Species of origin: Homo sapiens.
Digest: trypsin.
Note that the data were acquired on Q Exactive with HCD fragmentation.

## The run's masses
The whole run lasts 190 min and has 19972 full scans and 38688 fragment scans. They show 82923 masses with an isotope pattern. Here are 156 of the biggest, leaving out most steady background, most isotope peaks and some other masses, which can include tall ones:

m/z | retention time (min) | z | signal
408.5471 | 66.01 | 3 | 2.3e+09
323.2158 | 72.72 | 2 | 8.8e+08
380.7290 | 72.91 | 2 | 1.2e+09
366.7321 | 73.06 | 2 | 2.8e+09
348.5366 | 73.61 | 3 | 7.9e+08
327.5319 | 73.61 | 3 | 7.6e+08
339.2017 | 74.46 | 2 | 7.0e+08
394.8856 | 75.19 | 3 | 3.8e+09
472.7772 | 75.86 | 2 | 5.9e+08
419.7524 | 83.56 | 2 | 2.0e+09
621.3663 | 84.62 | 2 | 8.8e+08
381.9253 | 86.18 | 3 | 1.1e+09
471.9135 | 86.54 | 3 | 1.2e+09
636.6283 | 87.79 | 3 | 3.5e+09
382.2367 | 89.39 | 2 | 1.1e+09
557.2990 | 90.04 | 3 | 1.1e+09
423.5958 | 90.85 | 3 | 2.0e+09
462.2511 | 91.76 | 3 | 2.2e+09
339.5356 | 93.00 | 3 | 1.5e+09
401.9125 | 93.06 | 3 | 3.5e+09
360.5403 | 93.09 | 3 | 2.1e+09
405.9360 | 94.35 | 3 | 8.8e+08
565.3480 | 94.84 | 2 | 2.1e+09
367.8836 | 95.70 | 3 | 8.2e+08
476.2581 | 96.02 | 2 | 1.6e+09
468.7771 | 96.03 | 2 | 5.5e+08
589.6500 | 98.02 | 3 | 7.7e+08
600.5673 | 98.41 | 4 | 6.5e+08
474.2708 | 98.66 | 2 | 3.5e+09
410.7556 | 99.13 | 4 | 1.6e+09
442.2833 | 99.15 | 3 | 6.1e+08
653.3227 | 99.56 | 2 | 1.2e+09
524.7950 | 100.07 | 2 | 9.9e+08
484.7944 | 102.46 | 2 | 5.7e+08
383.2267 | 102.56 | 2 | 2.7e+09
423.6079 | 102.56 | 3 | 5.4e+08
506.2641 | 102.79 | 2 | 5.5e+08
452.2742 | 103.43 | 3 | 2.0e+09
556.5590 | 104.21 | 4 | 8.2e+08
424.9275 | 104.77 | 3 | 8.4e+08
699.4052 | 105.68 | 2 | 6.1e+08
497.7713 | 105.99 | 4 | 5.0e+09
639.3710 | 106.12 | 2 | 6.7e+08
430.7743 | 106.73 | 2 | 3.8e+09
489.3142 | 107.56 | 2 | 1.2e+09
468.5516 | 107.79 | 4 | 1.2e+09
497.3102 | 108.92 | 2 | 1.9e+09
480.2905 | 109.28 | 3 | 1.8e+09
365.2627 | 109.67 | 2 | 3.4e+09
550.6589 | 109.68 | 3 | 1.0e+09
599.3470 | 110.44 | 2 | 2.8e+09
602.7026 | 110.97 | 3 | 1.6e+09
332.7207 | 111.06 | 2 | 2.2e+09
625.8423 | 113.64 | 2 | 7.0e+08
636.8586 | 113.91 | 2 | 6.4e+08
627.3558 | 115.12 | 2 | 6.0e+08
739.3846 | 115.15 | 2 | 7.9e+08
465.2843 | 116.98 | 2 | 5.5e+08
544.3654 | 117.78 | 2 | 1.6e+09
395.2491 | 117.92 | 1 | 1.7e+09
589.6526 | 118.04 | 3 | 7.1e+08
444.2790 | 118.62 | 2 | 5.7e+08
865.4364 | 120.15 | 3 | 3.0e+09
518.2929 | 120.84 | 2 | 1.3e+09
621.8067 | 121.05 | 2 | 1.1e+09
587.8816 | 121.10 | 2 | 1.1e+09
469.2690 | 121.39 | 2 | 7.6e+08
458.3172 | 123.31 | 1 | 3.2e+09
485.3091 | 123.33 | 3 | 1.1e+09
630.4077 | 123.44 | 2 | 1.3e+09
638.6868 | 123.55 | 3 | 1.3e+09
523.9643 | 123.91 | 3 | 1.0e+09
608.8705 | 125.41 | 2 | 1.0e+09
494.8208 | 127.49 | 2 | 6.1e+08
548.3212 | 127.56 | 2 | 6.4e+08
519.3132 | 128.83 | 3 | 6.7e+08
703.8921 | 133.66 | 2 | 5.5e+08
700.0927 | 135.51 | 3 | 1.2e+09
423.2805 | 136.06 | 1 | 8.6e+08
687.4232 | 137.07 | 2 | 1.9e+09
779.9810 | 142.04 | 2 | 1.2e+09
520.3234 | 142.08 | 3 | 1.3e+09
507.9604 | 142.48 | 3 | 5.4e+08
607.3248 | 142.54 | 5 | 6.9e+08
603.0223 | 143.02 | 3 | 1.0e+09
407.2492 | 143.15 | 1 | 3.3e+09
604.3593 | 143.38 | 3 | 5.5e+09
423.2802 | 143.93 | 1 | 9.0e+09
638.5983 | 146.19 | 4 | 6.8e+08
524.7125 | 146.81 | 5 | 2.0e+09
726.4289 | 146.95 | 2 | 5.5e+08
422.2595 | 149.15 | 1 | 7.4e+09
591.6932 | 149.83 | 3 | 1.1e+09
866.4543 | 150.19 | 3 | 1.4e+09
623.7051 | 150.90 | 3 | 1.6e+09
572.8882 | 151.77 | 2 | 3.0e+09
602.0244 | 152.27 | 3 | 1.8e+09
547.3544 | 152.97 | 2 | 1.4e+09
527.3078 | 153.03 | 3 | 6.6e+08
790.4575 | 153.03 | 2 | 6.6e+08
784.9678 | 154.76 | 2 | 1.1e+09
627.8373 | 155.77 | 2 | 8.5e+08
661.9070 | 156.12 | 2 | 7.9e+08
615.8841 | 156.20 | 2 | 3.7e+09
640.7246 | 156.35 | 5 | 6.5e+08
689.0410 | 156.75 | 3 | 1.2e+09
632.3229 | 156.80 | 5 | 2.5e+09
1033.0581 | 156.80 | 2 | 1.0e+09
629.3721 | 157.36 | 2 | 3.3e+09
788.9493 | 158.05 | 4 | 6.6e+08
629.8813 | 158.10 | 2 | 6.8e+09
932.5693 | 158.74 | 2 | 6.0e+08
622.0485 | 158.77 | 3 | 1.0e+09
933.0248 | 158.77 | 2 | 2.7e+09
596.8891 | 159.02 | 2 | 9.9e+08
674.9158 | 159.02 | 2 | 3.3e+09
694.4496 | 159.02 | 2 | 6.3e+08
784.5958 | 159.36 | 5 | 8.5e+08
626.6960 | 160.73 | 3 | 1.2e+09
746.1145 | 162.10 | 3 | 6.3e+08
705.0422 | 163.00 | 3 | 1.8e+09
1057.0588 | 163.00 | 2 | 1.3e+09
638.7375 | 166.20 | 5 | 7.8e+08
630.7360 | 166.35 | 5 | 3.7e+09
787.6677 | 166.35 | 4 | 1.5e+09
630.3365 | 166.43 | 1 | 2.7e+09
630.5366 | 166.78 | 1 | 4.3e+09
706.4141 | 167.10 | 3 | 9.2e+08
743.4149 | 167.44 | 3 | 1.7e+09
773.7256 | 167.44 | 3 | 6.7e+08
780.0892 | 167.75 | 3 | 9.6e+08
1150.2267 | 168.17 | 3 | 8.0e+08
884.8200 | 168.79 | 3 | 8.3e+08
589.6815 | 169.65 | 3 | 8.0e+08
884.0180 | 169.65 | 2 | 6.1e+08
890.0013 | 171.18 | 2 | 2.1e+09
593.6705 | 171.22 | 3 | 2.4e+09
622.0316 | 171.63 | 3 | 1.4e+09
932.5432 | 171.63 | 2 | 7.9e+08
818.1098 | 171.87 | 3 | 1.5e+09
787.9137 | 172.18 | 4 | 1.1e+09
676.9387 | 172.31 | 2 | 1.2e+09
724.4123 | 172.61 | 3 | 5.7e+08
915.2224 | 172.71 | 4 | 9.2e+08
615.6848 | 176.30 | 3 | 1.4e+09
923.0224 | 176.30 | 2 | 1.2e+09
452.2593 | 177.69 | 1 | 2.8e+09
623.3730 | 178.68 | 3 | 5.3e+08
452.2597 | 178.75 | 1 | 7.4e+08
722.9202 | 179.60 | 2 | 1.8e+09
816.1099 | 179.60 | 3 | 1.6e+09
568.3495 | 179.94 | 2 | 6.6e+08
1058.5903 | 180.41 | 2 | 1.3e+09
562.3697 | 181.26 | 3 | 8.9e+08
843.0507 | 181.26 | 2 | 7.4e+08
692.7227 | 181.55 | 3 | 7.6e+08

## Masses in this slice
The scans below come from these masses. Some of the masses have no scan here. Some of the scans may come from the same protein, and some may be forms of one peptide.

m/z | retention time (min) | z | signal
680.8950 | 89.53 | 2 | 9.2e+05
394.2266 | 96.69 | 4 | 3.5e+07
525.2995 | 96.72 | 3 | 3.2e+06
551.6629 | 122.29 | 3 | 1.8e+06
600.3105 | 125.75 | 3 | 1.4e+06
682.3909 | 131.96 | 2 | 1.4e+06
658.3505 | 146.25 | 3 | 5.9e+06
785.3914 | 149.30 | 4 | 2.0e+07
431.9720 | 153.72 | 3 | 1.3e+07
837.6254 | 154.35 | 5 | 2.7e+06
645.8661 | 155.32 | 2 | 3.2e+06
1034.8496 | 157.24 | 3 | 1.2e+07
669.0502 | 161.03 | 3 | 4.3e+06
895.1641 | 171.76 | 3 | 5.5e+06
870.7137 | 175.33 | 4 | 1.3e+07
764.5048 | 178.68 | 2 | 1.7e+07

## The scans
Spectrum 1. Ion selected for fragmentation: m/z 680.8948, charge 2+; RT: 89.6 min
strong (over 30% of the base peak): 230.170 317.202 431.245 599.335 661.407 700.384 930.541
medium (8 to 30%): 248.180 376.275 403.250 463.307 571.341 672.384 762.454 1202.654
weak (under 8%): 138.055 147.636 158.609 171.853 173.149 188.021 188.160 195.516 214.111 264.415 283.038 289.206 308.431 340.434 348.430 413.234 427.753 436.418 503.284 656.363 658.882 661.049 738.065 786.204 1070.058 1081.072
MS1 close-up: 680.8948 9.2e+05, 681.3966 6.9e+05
Fragment ions: 376.275 y1+ +K(+229.16), 463.307 y2+ +S, 661.407 y4+ +PT, 762.454 y5+ +T, 930.541 y7+ +PA, 317.202 b1+ +(+229.16)-S, 431.245 b2+ +N, 599.335 b4+ +PA, 700.384 b5+ +T, 413.234 b2-H2O+, 289.206 a1+, 403.250 a2+, 571.341 a4+, 672.384 precursor-NH3++, 230.170 cleaved tag
Best hit: (+229.16)-SNPATPTSK(+229.16)
Certainty: 0.99
Protein: UPF0711 protein C18orf21 (C18orf21, Q32NC0)

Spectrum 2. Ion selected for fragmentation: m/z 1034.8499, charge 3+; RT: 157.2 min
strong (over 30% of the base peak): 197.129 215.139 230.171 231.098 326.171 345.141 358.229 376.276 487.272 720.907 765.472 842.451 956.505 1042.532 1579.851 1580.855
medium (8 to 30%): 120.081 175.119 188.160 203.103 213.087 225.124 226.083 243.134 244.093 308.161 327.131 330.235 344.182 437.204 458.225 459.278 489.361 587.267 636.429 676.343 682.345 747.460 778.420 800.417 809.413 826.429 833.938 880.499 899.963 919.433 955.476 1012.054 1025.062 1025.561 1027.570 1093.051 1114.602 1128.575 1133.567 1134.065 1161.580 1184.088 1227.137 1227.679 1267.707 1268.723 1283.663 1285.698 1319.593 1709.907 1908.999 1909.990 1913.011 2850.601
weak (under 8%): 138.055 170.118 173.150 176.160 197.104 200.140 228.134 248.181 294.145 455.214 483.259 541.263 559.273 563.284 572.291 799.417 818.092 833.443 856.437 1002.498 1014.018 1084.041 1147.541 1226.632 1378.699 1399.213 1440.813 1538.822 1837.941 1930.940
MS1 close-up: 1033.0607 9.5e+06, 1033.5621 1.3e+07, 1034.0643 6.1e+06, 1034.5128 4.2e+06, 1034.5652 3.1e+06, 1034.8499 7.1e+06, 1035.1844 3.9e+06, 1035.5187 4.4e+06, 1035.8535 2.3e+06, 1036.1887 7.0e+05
Fragment ions: 376.276 y1+ +K(+229.16), 489.361 y2+ +I, 636.429 y3+ +F, 765.472 y4+ +E, 880.499 y5+ +D, 1027.570 y6+ +F, 1114.602 y7+ +S, 1227.679 y8+ +I, 1440.813 y10+ +GR, 720.907 y10++, 778.420 y11++ +D, 842.451 y12++ +Q, 899.963 y13++ +D, 956.505 y14++ +L, 1014.018 y15++ +D, 1042.532 y16++ +G, 1093.051 y17++ +T, 1128.575 y18++ +A, 243.134 b2+ +EI, 344.182 b3+ +T, 587.267 b5+ +EN, 747.460 y4-H2O+, 833.443 y12-H2O++, 833.938 y12-NH3++, 1084.041 y17-H2O++, 225.124 b2-H2O+, 326.171 b3-H2O+, 455.214 b4-H2O+, 682.345 b6-H2O+, 955.476 b9-CH4SO+, 215.139 a2+, 559.273 a5+, 200.140 internal-NL-CO, 203.103 internal-TE-CO, 213.087 internal-TE-H2O, 226.083 internal-EN-H2O, 228.134 internal-NL, 231.098 internal-TE, 244.093 internal-EN, 327.131 internal-TEN-H2O, 345.141 internal-TEN, 458.225 internal-ITEN, 120.081 immonium F, 230.171 cleaved tag
Best hit: EITENLM(+15.99)ATGDLDQDGRISFDEFIK(+229.16)
Certainty: 0.90
Protein: Plastin-2 (LCP1, P13796)

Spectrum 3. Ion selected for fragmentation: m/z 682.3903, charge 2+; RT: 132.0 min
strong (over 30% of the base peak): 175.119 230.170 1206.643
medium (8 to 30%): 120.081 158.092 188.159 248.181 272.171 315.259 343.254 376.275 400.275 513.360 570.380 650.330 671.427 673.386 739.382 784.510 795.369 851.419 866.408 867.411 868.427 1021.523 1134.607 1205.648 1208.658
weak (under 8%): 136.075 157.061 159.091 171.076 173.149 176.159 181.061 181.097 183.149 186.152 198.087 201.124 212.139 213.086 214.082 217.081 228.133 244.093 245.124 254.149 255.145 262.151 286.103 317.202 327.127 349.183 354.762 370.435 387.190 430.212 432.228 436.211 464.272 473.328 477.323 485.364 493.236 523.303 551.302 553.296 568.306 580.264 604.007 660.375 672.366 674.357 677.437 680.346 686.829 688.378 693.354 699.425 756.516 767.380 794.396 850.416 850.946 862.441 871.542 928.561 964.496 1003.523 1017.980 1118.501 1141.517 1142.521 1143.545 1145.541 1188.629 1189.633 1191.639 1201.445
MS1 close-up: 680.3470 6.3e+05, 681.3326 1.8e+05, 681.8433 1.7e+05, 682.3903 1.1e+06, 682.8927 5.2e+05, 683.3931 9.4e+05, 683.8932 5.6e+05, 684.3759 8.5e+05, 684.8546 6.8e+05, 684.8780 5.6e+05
Fragment ions: 175.119 y1+ +R, 262.151 y2+ +S, 349.183 y3+ +S, 436.211 y4+ +S, 493.236 y5+ +G, 580.264 y6+ +S, 693.354 y7+ +I, 794.396 y8+ +T, 851.419 y9+ +G, 964.496 y10+ +L, 1021.523 y11+ +G, 343.254 b1+ +(+229.16)-L, 400.275 b2+ +G, 513.360 b3+ +L, 570.380 b4+ +G, 671.427 b5+ +T, 784.510 b6+ +I, 871.542 b7+ +S, 928.561 b8+ +G, 158.092 y1-NH3+, 245.124 y2-NH3+, 1003.523 y11-H2O+, 315.259 a1+, 485.364 a3+, 756.516 a6+, 673.386 precursor-H2O++, 228.133 internal-GLG, 230.170 cleaved tag
Best hit: (+229.16)-LGLGTISGSSSR
Certainty: 0.99
Protein: Myotubularin-related protein 13 (SBF2, Q86WG5)

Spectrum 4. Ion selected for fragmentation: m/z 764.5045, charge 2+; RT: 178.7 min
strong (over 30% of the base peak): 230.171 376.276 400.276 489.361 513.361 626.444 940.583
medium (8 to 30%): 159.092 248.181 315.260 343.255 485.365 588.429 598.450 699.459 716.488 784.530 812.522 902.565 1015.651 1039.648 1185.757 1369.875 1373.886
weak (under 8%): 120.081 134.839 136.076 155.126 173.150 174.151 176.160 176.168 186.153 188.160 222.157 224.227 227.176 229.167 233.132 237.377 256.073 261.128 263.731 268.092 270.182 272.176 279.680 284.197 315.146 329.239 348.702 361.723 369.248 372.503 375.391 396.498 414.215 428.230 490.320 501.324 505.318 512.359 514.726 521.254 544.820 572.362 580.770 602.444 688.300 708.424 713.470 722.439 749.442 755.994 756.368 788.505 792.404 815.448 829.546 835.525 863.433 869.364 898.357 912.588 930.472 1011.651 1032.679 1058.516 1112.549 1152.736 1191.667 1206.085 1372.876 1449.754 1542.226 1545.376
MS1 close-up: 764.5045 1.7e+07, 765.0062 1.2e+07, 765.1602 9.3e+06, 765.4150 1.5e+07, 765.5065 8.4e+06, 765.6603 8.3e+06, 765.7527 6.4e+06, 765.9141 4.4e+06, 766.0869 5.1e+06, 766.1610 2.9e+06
Fragment ions: 376.276 y1+ +K(+229.16), 489.361 y2+ +I, 588.429 y3+ +V, 716.488 y4+ +Q, 902.565 y5+ +W, 1015.651 y6+ +L, 1185.757 y8+ +GL, 343.255 b1+ +(+229.16)-L, 400.276 b2+ +G, 513.361 b3+ +L, 626.444 b4+ +L, 812.522 b5+ +W, 940.583 b6+ +Q, 1039.648 b7+ +V, 1152.736 b8+ +I, 699.459 y4-NH3+, 315.260 a1+, 485.365 a3+, 598.450 a4+, 784.530 a5+, 912.588 a6+, 1011.651 a7+, 755.994 precursor-NH3++, 227.176 internal-LL, 284.197 internal-GLL, 315.146 internal-WQ, 414.215 internal-WQV, 428.230 internal-LWQ, 159.092 immonium W, 230.171 cleaved tag
Best hit: (+229.16)-LGLLWQVIK(+229.16)
Certainty: 0.99
Protein: Plastin-2 (LCP1, P13796)

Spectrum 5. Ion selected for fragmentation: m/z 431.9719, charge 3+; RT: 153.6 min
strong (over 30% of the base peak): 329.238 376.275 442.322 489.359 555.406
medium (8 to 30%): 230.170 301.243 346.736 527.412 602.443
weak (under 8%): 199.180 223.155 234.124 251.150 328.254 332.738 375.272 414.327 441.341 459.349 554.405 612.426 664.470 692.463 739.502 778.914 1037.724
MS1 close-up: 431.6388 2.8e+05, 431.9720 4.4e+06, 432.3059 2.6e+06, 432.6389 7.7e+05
Fragment ions: 376.275 y1+ +K(+229.16), 489.359 y2+ +L, 602.443 y3+ +L, 739.502 y4+ +H, 329.238 b1+ +(+229.16)-V, 442.322 b2+ +L, 555.406 b3+ +L, 692.463 b4+ +H, 346.736 b4++, 301.243 a1+, 414.327 a2+, 527.412 a3+, 664.470 a4+, 223.155 internal-LH-CO, 251.150 internal-LH, 230.170 cleaved tag
Best hit: (+229.16)-VLLHLLK(+229.16)
Certainty: 0.60
Next best: (+229.16)-VILHLLK(+229.16) [0.35]
Leucine and isoleucine cannot be told apart here.
Protein: Metal transporter CNNM3 (CNNM3, Q8NE01) (or a close relative)

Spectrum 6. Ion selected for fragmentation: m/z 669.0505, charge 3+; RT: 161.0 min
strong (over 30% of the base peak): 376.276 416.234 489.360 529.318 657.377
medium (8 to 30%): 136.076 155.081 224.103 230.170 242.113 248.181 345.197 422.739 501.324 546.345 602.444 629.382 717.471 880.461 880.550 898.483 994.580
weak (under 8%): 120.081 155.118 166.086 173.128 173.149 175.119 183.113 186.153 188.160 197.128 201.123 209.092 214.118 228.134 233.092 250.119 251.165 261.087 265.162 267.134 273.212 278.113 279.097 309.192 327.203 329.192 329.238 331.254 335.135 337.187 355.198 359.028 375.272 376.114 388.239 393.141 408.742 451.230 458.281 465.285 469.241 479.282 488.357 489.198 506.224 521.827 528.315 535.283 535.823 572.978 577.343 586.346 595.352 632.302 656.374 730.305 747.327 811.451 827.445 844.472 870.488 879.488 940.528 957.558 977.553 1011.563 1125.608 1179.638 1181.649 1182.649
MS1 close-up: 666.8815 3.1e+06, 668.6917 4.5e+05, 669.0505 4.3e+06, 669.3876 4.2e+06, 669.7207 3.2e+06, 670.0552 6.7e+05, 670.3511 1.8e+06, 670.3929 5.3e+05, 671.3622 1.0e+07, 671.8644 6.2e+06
Fragment ions: 376.276 y1+ +K(+229.16), 489.360 y2+ +L, 602.444 y3+ +L, 717.471 y4+ +D, 994.580 y6+ +NY, 345.197 b1+ +(+229.16)-D, 416.234 b2+ +A, 529.318 b3+ +I, 657.377 b4+ +Q, 811.451 b6+ +PG, 898.483 b7+ +S, 1011.563 b8+ +I, 1125.608 b9+ +N, 977.553 y6-NH3+, 388.239 a2+, 501.324 a3+, 629.382 a4+, 870.488 a7+, 155.081 internal-PG, 173.128 internal-SI-CO, 183.113 internal-SI-H2O, 201.123 internal-SI, 224.103 internal-PGS-H2O, 228.134 internal-IN, 242.113 internal-PGS, 250.119 internal-NY-CO, 278.113 internal-NY, 279.097 internal-YD, 355.198 internal-PGSI, 393.141 internal-NYD, 469.241 internal-PGSIN, 506.224 internal-INYD, 632.302 internal-PGSINY, 136.076 immonium Y, 230.170 cleaved tag
Best hit: (+229.16)-DAIQPGSINYDLLK(+229.16)
Certainty: 0.99
Protein: Plastin-2 (LCP1, P13796)

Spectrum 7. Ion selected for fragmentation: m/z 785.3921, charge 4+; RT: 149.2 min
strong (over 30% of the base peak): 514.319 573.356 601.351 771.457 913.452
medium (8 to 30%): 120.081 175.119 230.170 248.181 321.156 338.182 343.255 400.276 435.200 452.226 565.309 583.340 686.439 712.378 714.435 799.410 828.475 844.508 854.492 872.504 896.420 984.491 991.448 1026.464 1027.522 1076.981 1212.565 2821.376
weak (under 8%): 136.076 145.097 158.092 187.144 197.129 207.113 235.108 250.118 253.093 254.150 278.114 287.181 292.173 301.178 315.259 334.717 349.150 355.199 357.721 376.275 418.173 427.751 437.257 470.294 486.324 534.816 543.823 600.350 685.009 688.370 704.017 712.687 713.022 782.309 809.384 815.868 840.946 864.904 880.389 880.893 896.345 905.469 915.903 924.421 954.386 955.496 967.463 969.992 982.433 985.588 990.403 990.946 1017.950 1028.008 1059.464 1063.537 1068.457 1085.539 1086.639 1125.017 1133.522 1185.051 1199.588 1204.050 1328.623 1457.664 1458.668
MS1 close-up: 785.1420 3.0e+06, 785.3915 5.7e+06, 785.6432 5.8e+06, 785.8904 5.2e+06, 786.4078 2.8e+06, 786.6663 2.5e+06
Fragment ions: 175.119 y1+ +R, 338.182 y2+ +Y, 452.226 y3+ +N, 565.309 y4+ +L, 712.378 y5+ +F, 799.410 y6+ +S, 913.452 y7+ +N, 984.491 y8+ +A, 1085.539 y9+ +T, 1199.588 y10+ +N, 1328.623 y11+ +E, 1457.664 y12+ +E, 864.904 y14++ +RD, 990.946 y16++ +HD, 1026.464 y17++ +A, 1076.981 y18++ +T, 1133.522 y19++ +L, 1212.565 y21++ +GT, 343.255 b1+ +(+229.16)-L, 400.276 b2+ +G, 514.319 b3+ +N, 601.351 b4+ +S, 714.435 b5+ +I, 771.457 b6+ +G, 872.504 b7+ +T, 985.588 b8+ +L, 1086.639 b9+ +T, 840.946 b14++, 905.469 b15++ +E, 969.992 b16++ +E, 685.009 b17+++ +N, 158.092 y1-NH3+, 321.156 y2-NH3+, 435.200 y3-NH3+, 896.420 y7-NH3+, 967.463 y8-NH3+, 982.433 y16-NH3++, 1017.950 y17-NH3++, 1125.017 y19-NH3++, 1204.050 y21-NH3++, 583.340 b4-H2O+, 854.492 b7-H2O+, 315.259 a1+, 486.324 a3+, 573.356 a4+, 686.439 a5+, 844.508 a7+, 207.113 internal-SF-CO, 235.108 internal-SF, 250.118 internal-NY-CO, 253.093 internal-HD, 278.114 internal-NY, 349.150 internal-NSF, 120.081 immonium F, 136.076 immonium Y, 230.170 cleaved tag, 991.448 y16++ 13C, 1458.668 y12+ 13C
Best hit: (+229.16)-LGNSIGTLTAHDRDEENTANSFLNYR as its M+1 isotope
Certainty: 0.99
Protein: Cadherin-17 (CDH17, Q12864)

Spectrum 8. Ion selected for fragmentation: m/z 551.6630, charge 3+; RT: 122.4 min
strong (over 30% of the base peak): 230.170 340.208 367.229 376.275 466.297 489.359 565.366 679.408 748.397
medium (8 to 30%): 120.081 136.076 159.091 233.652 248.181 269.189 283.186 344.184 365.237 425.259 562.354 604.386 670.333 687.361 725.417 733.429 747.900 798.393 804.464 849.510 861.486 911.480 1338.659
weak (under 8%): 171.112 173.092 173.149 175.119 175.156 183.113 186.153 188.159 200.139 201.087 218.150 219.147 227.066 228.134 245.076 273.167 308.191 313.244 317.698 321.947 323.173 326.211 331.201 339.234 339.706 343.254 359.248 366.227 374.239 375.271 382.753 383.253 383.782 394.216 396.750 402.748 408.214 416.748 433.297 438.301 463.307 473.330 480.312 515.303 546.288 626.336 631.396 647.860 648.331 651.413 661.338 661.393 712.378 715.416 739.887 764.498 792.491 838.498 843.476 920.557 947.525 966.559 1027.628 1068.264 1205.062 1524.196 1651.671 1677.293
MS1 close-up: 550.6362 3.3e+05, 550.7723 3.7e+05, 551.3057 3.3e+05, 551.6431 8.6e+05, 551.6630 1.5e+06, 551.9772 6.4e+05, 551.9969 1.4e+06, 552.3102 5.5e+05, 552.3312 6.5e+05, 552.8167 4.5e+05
Fragment ions: 376.275 y1+ +K(+229.16), 489.359 y2+ +L, 604.386 y3+ +D, 733.429 y4+ +E, 804.464 y5+ +A, 861.486 y6+ +G, 367.229 b1+ +(+229.16)-H, 466.297 b2+ +V, 233.652 b2++, 565.366 b3+ +V, 283.186 b3++, 679.408 b4+ +N, 340.208 b4++, 792.491 b5+ +I, 396.750 b5++, 849.510 b6+ +G, 425.259 b6++, 920.557 b7+ +A, 359.248 y1-NH3+, 715.416 y4-H2O+, 843.476 y6-H2O+, 661.393 b4-H2O+, 331.201 b4-H2O++, 416.748 b6-NH3++, 339.234 a1+, 438.301 a2+, 651.413 a4+, 764.498 a5+, 171.112 internal-IG, 173.092 internal-AE-CO, 200.139 internal-NI-CO, 201.087 internal-AE, 227.066 internal-ED-H2O, 228.134 internal-NI, 245.076 internal-ED, 230.170 cleaved tag
Best hit: (+229.16)-HVVNIGAEDLK(+229.16)
Certainty: 0.99
Protein: Plastin-2 (LCP1, P13796)

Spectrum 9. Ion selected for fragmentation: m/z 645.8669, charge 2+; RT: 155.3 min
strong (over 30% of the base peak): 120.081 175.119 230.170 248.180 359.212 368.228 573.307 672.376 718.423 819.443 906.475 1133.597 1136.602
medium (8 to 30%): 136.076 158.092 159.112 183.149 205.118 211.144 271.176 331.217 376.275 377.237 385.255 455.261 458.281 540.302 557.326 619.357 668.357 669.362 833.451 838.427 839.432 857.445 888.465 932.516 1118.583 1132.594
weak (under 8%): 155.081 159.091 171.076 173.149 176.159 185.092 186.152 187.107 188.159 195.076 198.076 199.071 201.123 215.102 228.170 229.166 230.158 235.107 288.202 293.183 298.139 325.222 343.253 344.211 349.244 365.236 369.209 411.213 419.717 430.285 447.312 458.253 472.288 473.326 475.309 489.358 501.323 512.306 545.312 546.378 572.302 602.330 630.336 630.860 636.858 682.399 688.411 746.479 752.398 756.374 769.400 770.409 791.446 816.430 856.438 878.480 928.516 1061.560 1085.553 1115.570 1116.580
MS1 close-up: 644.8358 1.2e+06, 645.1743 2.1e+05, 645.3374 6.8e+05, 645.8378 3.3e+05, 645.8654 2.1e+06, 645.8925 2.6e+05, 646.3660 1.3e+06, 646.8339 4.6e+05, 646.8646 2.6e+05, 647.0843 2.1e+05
Fragment ions: 175.119 y1+ +R, 288.202 y2+ +L, 385.255 y3+ +P, 472.288 y4+ +S, 619.357 y5+ +F, 718.423 y6+ +V, 833.451 y7+ +D, 932.516 y8+ +V, 359.212 b1+ +(+229.16)-E, 458.281 b2+ +V, 573.307 b3+ +D, 672.376 b4+ +V, 819.443 b5+ +F, 906.475 b6+ +S, 158.092 y1-NH3+, 271.176 y2-NH3+, 368.228 y3-NH3+, 455.261 y4-NH3+, 602.330 y5-NH3+, 816.430 y7-NH3+, 458.253 y8-NH3++, 888.465 b6-H2O+, 331.217 a1+, 430.285 a2+, 545.312 a3+, 791.446 a5+, 878.480 a6+, 636.858 precursor-H2O++, 183.149 internal-PL-CO, 185.092 internal-SP, 187.107 internal-VD-CO, 211.144 internal-PL, 215.102 internal-VD, 235.107 internal-FS, 120.081 immonium F, 230.170 cleaved tag
Best hit: (+229.16)-EVDVFSPLR
Certainty: 0.99
Protein: Metal transporter CNNM3 (CNNM3, Q8NE01)

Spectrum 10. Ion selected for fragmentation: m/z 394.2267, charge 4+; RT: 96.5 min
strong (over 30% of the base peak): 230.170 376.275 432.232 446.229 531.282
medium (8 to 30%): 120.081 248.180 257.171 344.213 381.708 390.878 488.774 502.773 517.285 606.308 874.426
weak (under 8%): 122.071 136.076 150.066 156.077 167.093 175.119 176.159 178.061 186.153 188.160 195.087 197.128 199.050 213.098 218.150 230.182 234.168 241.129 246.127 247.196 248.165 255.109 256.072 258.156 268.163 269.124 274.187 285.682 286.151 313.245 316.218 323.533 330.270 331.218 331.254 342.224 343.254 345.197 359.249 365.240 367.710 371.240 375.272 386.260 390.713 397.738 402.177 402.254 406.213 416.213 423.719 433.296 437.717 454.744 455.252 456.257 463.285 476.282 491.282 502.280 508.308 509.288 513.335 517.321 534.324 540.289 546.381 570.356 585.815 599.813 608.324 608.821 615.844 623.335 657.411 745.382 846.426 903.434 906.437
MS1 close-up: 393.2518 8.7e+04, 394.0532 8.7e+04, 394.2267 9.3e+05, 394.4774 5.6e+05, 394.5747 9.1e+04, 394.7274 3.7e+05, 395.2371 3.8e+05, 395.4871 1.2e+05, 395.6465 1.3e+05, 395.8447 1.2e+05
Fragment ions: 376.275 y1+ +K(+229.16), 513.335 y2+ +H, 257.171 y2++, 570.356 y3+ +G, 285.682 y3++, 342.224 y4++ +I, 323.533 y6+++ +RE, 615.844 y8++ +FD, 344.213 b1+ +(+229.16)-N, 491.282 b2+ +F, 606.308 b3+ +D, 381.708 b4++ +R, 446.229 b5++ +E, 502.773 b6++ +I, 531.282 b7++ +G, 599.813 b8++ +H, 359.249 y1-NH3+, 397.738 y5-H2O++, 476.282 y6-NH3++, 745.382 b4-NH3+, 874.426 b5-NH3+, 437.717 b5-NH3++, 316.218 a1+, 463.285 a2+, 167.093 internal-GH-CO, 195.087 internal-GH, 258.156 internal-RE-CO, 286.151 internal-RE, 456.257 internal-REIG, 120.081 immonium F, 230.170 cleaved tag
Best hit: (+229.16)-NFDREIGHK(+229.16)
Certainty: 0.99
Protein: Transmembrane protein 43 (TMEM43, Q9BTV4)

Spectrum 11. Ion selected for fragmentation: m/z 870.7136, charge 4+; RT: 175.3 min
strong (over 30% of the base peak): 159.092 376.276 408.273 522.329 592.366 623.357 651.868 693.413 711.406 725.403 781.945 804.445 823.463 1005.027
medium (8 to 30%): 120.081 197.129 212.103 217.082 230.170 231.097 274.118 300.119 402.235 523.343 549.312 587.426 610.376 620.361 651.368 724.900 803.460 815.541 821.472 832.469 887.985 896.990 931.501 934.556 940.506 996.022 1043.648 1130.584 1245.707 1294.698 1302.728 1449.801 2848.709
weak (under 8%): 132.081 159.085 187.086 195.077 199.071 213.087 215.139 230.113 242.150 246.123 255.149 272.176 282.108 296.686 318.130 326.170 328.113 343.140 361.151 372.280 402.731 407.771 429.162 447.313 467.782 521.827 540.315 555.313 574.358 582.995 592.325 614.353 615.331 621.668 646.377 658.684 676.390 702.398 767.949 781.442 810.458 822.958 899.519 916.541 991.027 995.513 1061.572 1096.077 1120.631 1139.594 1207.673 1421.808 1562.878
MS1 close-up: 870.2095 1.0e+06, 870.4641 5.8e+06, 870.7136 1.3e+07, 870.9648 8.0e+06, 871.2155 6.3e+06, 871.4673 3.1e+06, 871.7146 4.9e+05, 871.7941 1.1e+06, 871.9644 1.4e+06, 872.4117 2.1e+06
Fragment ions: 376.276 y1+ +K(+229.16), 523.343 y2+ +F, 610.376 y3+ +S, 587.426 b1+ +(+229.16)-K(+229.16), 815.541 b3+ +ID, 408.273 b3++, 1043.648 b5+ +LD, 522.329 b5++, 1245.707 b7+ +SD, 623.357 b7++, 1302.728 b8+ +G, 651.868 b8++, 1449.801 b9+ +F, 725.403 b9++, 1562.878 b10+ +L, 781.945 b10++, 832.469 b11++ +T, 896.990 b12++ +E, 940.506 b13++ +S, 1005.027 b14++ +E, 1061.572 b15++ +L, 592.366 y3-H2O+, 296.686 y3-H2O++, 693.413 y4-CH4SO+, 821.472 y5-CH4SO+, 934.556 y6-CH4SO+, 1120.631 y7-CH4SO+, 1207.673 y8-CH4SO+, 1294.698 y9-CH4SO+, 614.353 b7-H2O++, 823.463 b11-H2O++, 887.985 b12-H2O++, 931.501 b13-H2O++, 996.022 b14-H2O++, 1096.077 b16-H2O++, 1139.594 b17-H2O++, 1421.808 a9+, 197.129 internal-LT-H2O, 199.071 internal-ES-H2O, 213.087 internal-TE-H2O, 215.139 internal-LT, 217.082 internal-ES, 231.097 internal-TE, 242.150 internal-IQ, 246.123 internal-SW-CO, 274.118 internal-SW, 300.119 internal-TES-H2O, 318.130 internal-TES, 343.140 internal-SSW-H2O, 361.151 internal-SSW, 120.081 immonium F, 159.092 immonium W, 230.170 cleaved tag
Best hit: (+229.16)-K(+229.16)IDLDSDGFLTESELSSWIQM(+15.99)SFK(+229.16)
Certainty: 0.99
Protein: Reticulocalbin-2 (RCN2, Q14257)

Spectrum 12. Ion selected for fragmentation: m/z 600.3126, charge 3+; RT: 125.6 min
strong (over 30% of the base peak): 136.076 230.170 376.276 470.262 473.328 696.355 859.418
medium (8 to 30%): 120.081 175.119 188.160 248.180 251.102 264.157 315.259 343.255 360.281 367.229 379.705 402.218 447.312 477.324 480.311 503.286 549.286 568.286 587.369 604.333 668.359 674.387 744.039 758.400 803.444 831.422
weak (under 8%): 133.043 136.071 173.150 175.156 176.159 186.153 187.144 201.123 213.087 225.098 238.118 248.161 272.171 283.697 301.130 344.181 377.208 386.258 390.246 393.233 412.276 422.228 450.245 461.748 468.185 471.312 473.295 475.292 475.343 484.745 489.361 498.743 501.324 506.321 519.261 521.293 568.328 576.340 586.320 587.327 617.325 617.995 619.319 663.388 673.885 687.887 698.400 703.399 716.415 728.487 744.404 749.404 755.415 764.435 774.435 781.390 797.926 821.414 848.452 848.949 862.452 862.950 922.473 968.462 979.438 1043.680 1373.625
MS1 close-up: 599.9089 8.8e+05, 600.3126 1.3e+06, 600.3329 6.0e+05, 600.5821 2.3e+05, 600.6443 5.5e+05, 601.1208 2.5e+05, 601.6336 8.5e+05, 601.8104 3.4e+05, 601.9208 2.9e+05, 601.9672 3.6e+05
Fragment ions: 376.276 y1+ +K(+229.16), 473.328 y2+ +P, 587.369 y3+ +N, 716.415 y4+ +E, 803.444 y5+ +S, 402.218 b2+ +(+229.16)-GD, 549.286 b3+ +F, 696.355 b4+ +F, 859.418 b5+ +Y, 498.743 b6++ +H, 698.400 y4-H2O+, 461.748 y6-H2O++, 521.293 a3+, 668.359 a4+, 831.422 a5+, 468.185 internal-HSEN, 120.081 immonium F, 136.076 immonium Y, 230.170 cleaved tag
Best hit: (+229.16)-GDFFYHSENPK(+229.16)
Certainty: 0.98
Protein: Transmembrane protein 43 (TMEM43, Q9BTV4)

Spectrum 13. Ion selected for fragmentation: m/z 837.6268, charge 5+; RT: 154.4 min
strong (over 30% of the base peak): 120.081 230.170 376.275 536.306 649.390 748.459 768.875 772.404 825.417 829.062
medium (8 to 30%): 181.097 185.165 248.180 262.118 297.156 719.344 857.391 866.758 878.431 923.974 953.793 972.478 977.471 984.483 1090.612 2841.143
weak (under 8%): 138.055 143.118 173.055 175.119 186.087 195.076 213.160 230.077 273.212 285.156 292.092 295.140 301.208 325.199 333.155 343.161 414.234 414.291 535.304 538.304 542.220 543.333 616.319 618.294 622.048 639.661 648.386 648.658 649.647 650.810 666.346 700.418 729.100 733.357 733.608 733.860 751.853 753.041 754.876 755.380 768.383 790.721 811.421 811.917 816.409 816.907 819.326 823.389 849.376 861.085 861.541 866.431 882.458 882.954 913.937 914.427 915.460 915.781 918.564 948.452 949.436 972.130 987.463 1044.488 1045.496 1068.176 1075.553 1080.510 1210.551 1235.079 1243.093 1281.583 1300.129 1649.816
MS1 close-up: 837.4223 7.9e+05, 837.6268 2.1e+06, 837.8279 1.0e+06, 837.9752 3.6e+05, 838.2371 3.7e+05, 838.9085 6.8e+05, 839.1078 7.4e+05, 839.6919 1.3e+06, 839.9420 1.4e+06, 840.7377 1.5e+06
Fragment ions: 376.275 y1+ +K(+229.16), 536.306 y2+ +C(+57.02), 649.390 y3+ +L, 325.199 y3++, 748.459 y4+ +V, 861.541 y5+ +I, 918.564 y6+ +G, 1090.612 y8+ +GD, 301.208 b1+ +(+229.16)-A, 414.291 b2+ +L, 543.333 b3+ +E, 772.404 b5+ +ND, 984.483 b7+ +PD, 650.810 b9++ +C(+57.02)R, 719.344 b10++ +H, 768.875 b11++ +V, 1649.816 b12+ +I, 825.417 b12++, 923.974 y15-NH3++, 755.380 b5-NH3+, 816.409 b12-H2O++, 816.907 b12-NH3++, 1044.488 b16-NH3++, 273.212 a1+, 173.055 internal-GD, 185.165 internal-VI-CO, 186.087 internal-NA, 213.160 internal-VI, 230.077 internal-ND, 262.118 internal-FN, 285.156 internal-NAV, 333.155 internal-FNA, 343.161 internal-NDL, 542.220 internal-PNTND, 120.081 immonium F, 230.170 cleaved tag
Best hit: (+229.16)-ALENDPDC(+57.02)RHVIPM(+15.99)NPNTNDLFNAVGDGIVLC(+57.02)K(+229.16) as its M+1 isotope
Certainty: 0.55
Next best: (+229.16)-ALENDPDC(+57.02)RHVIP(+15.99)MNPNTNDLFNAVGDGIVLC(+57.02)K(+229.16) as its M+1 isotope [0.10]; (+229.16)-ALENDPDC(+57.02)RHVIPMNP(+15.99)NTNDLFNAVGDGIVLC(+57.02)K(+229.16) as its M+1 isotope [0.10]
Too few site-determining ions to place the modification firmly.
Protein: Plastin-2 (LCP1, P13796), if the peptide is right

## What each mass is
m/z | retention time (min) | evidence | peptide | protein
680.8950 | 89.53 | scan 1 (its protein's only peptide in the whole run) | (+229.16)-SNPATPTSK(+229.16) | C18orf21 (rests on one peptide)
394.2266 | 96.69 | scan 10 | (+229.16)-NFDREIGHK(+229.16) | TMEM43
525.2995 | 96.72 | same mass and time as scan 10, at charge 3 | (+229.16)-NFDREIGHK(+229.16) | TMEM43
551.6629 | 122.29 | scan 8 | (+229.16)-HVVNIGAEDLK(+229.16) | LCP1
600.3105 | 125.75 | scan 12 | (+229.16)-GDFFYHSENPK(+229.16) | TMEM43
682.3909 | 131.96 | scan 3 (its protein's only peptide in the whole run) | (+229.16)-LGLGTISGSSSR | SBF2 (rests on one peptide)
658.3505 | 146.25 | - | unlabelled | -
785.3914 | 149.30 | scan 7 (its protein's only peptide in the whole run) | (+229.16)-LGNSIGTLTAHDRDEENTANSFLNYR as its M+1 isotope | CDH17 (rests on one peptide)
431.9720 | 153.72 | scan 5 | (+229.16)-VLLHLLK(+229.16) (I or L uncertain) | CNNM3 (or a close relative)
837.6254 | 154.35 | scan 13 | (+229.16)-ALENDPDC(+57.02)RHVIPM(+15.99)NPNTNDLFNAVGDGIVLC(+57.02)K(+229.16) as its M+1 isotope (uncertain) | LCP1, if the peptide is right
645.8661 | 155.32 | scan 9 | (+229.16)-EVDVFSPLR | CNNM3
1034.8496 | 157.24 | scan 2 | EITENLM(+15.99)ATGDLDQDGRISFDEFIK(+229.16) | LCP1
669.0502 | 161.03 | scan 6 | (+229.16)-DAIQPGSINYDLLK(+229.16) | LCP1
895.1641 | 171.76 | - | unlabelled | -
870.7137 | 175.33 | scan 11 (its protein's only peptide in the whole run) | (+229.16)-K(+229.16)IDLDSDGFLTESELSSWIQM(+15.99)SFK(+229.16) | RCN2 (rests on one peptide)
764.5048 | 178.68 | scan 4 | (+229.16)-LGLLWQVIK(+229.16) | LCP1

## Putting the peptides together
- Scans 2, 4, 6 and 8: 4 peptides of Plastin-2 (LCP1, P13796). These scans cover residues 52-76, 207-217, 225-233 and 557-570 of its 627 residues. Scan 13 may belong here too.
- Scans 5 and 9: 2 peptides of Metal transporter CNNM3 (CNNM3, Q8NE01). These scans cover residues 507-515 and 520-526 of its 707 residues. 1 of the peptides could also come from a close relative.
- Scans 10 and 12: 2 peptides of Transmembrane protein 43 (TMEM43, Q9BTV4). These scans cover residues 160-168 and 222-232 of its 400 residues.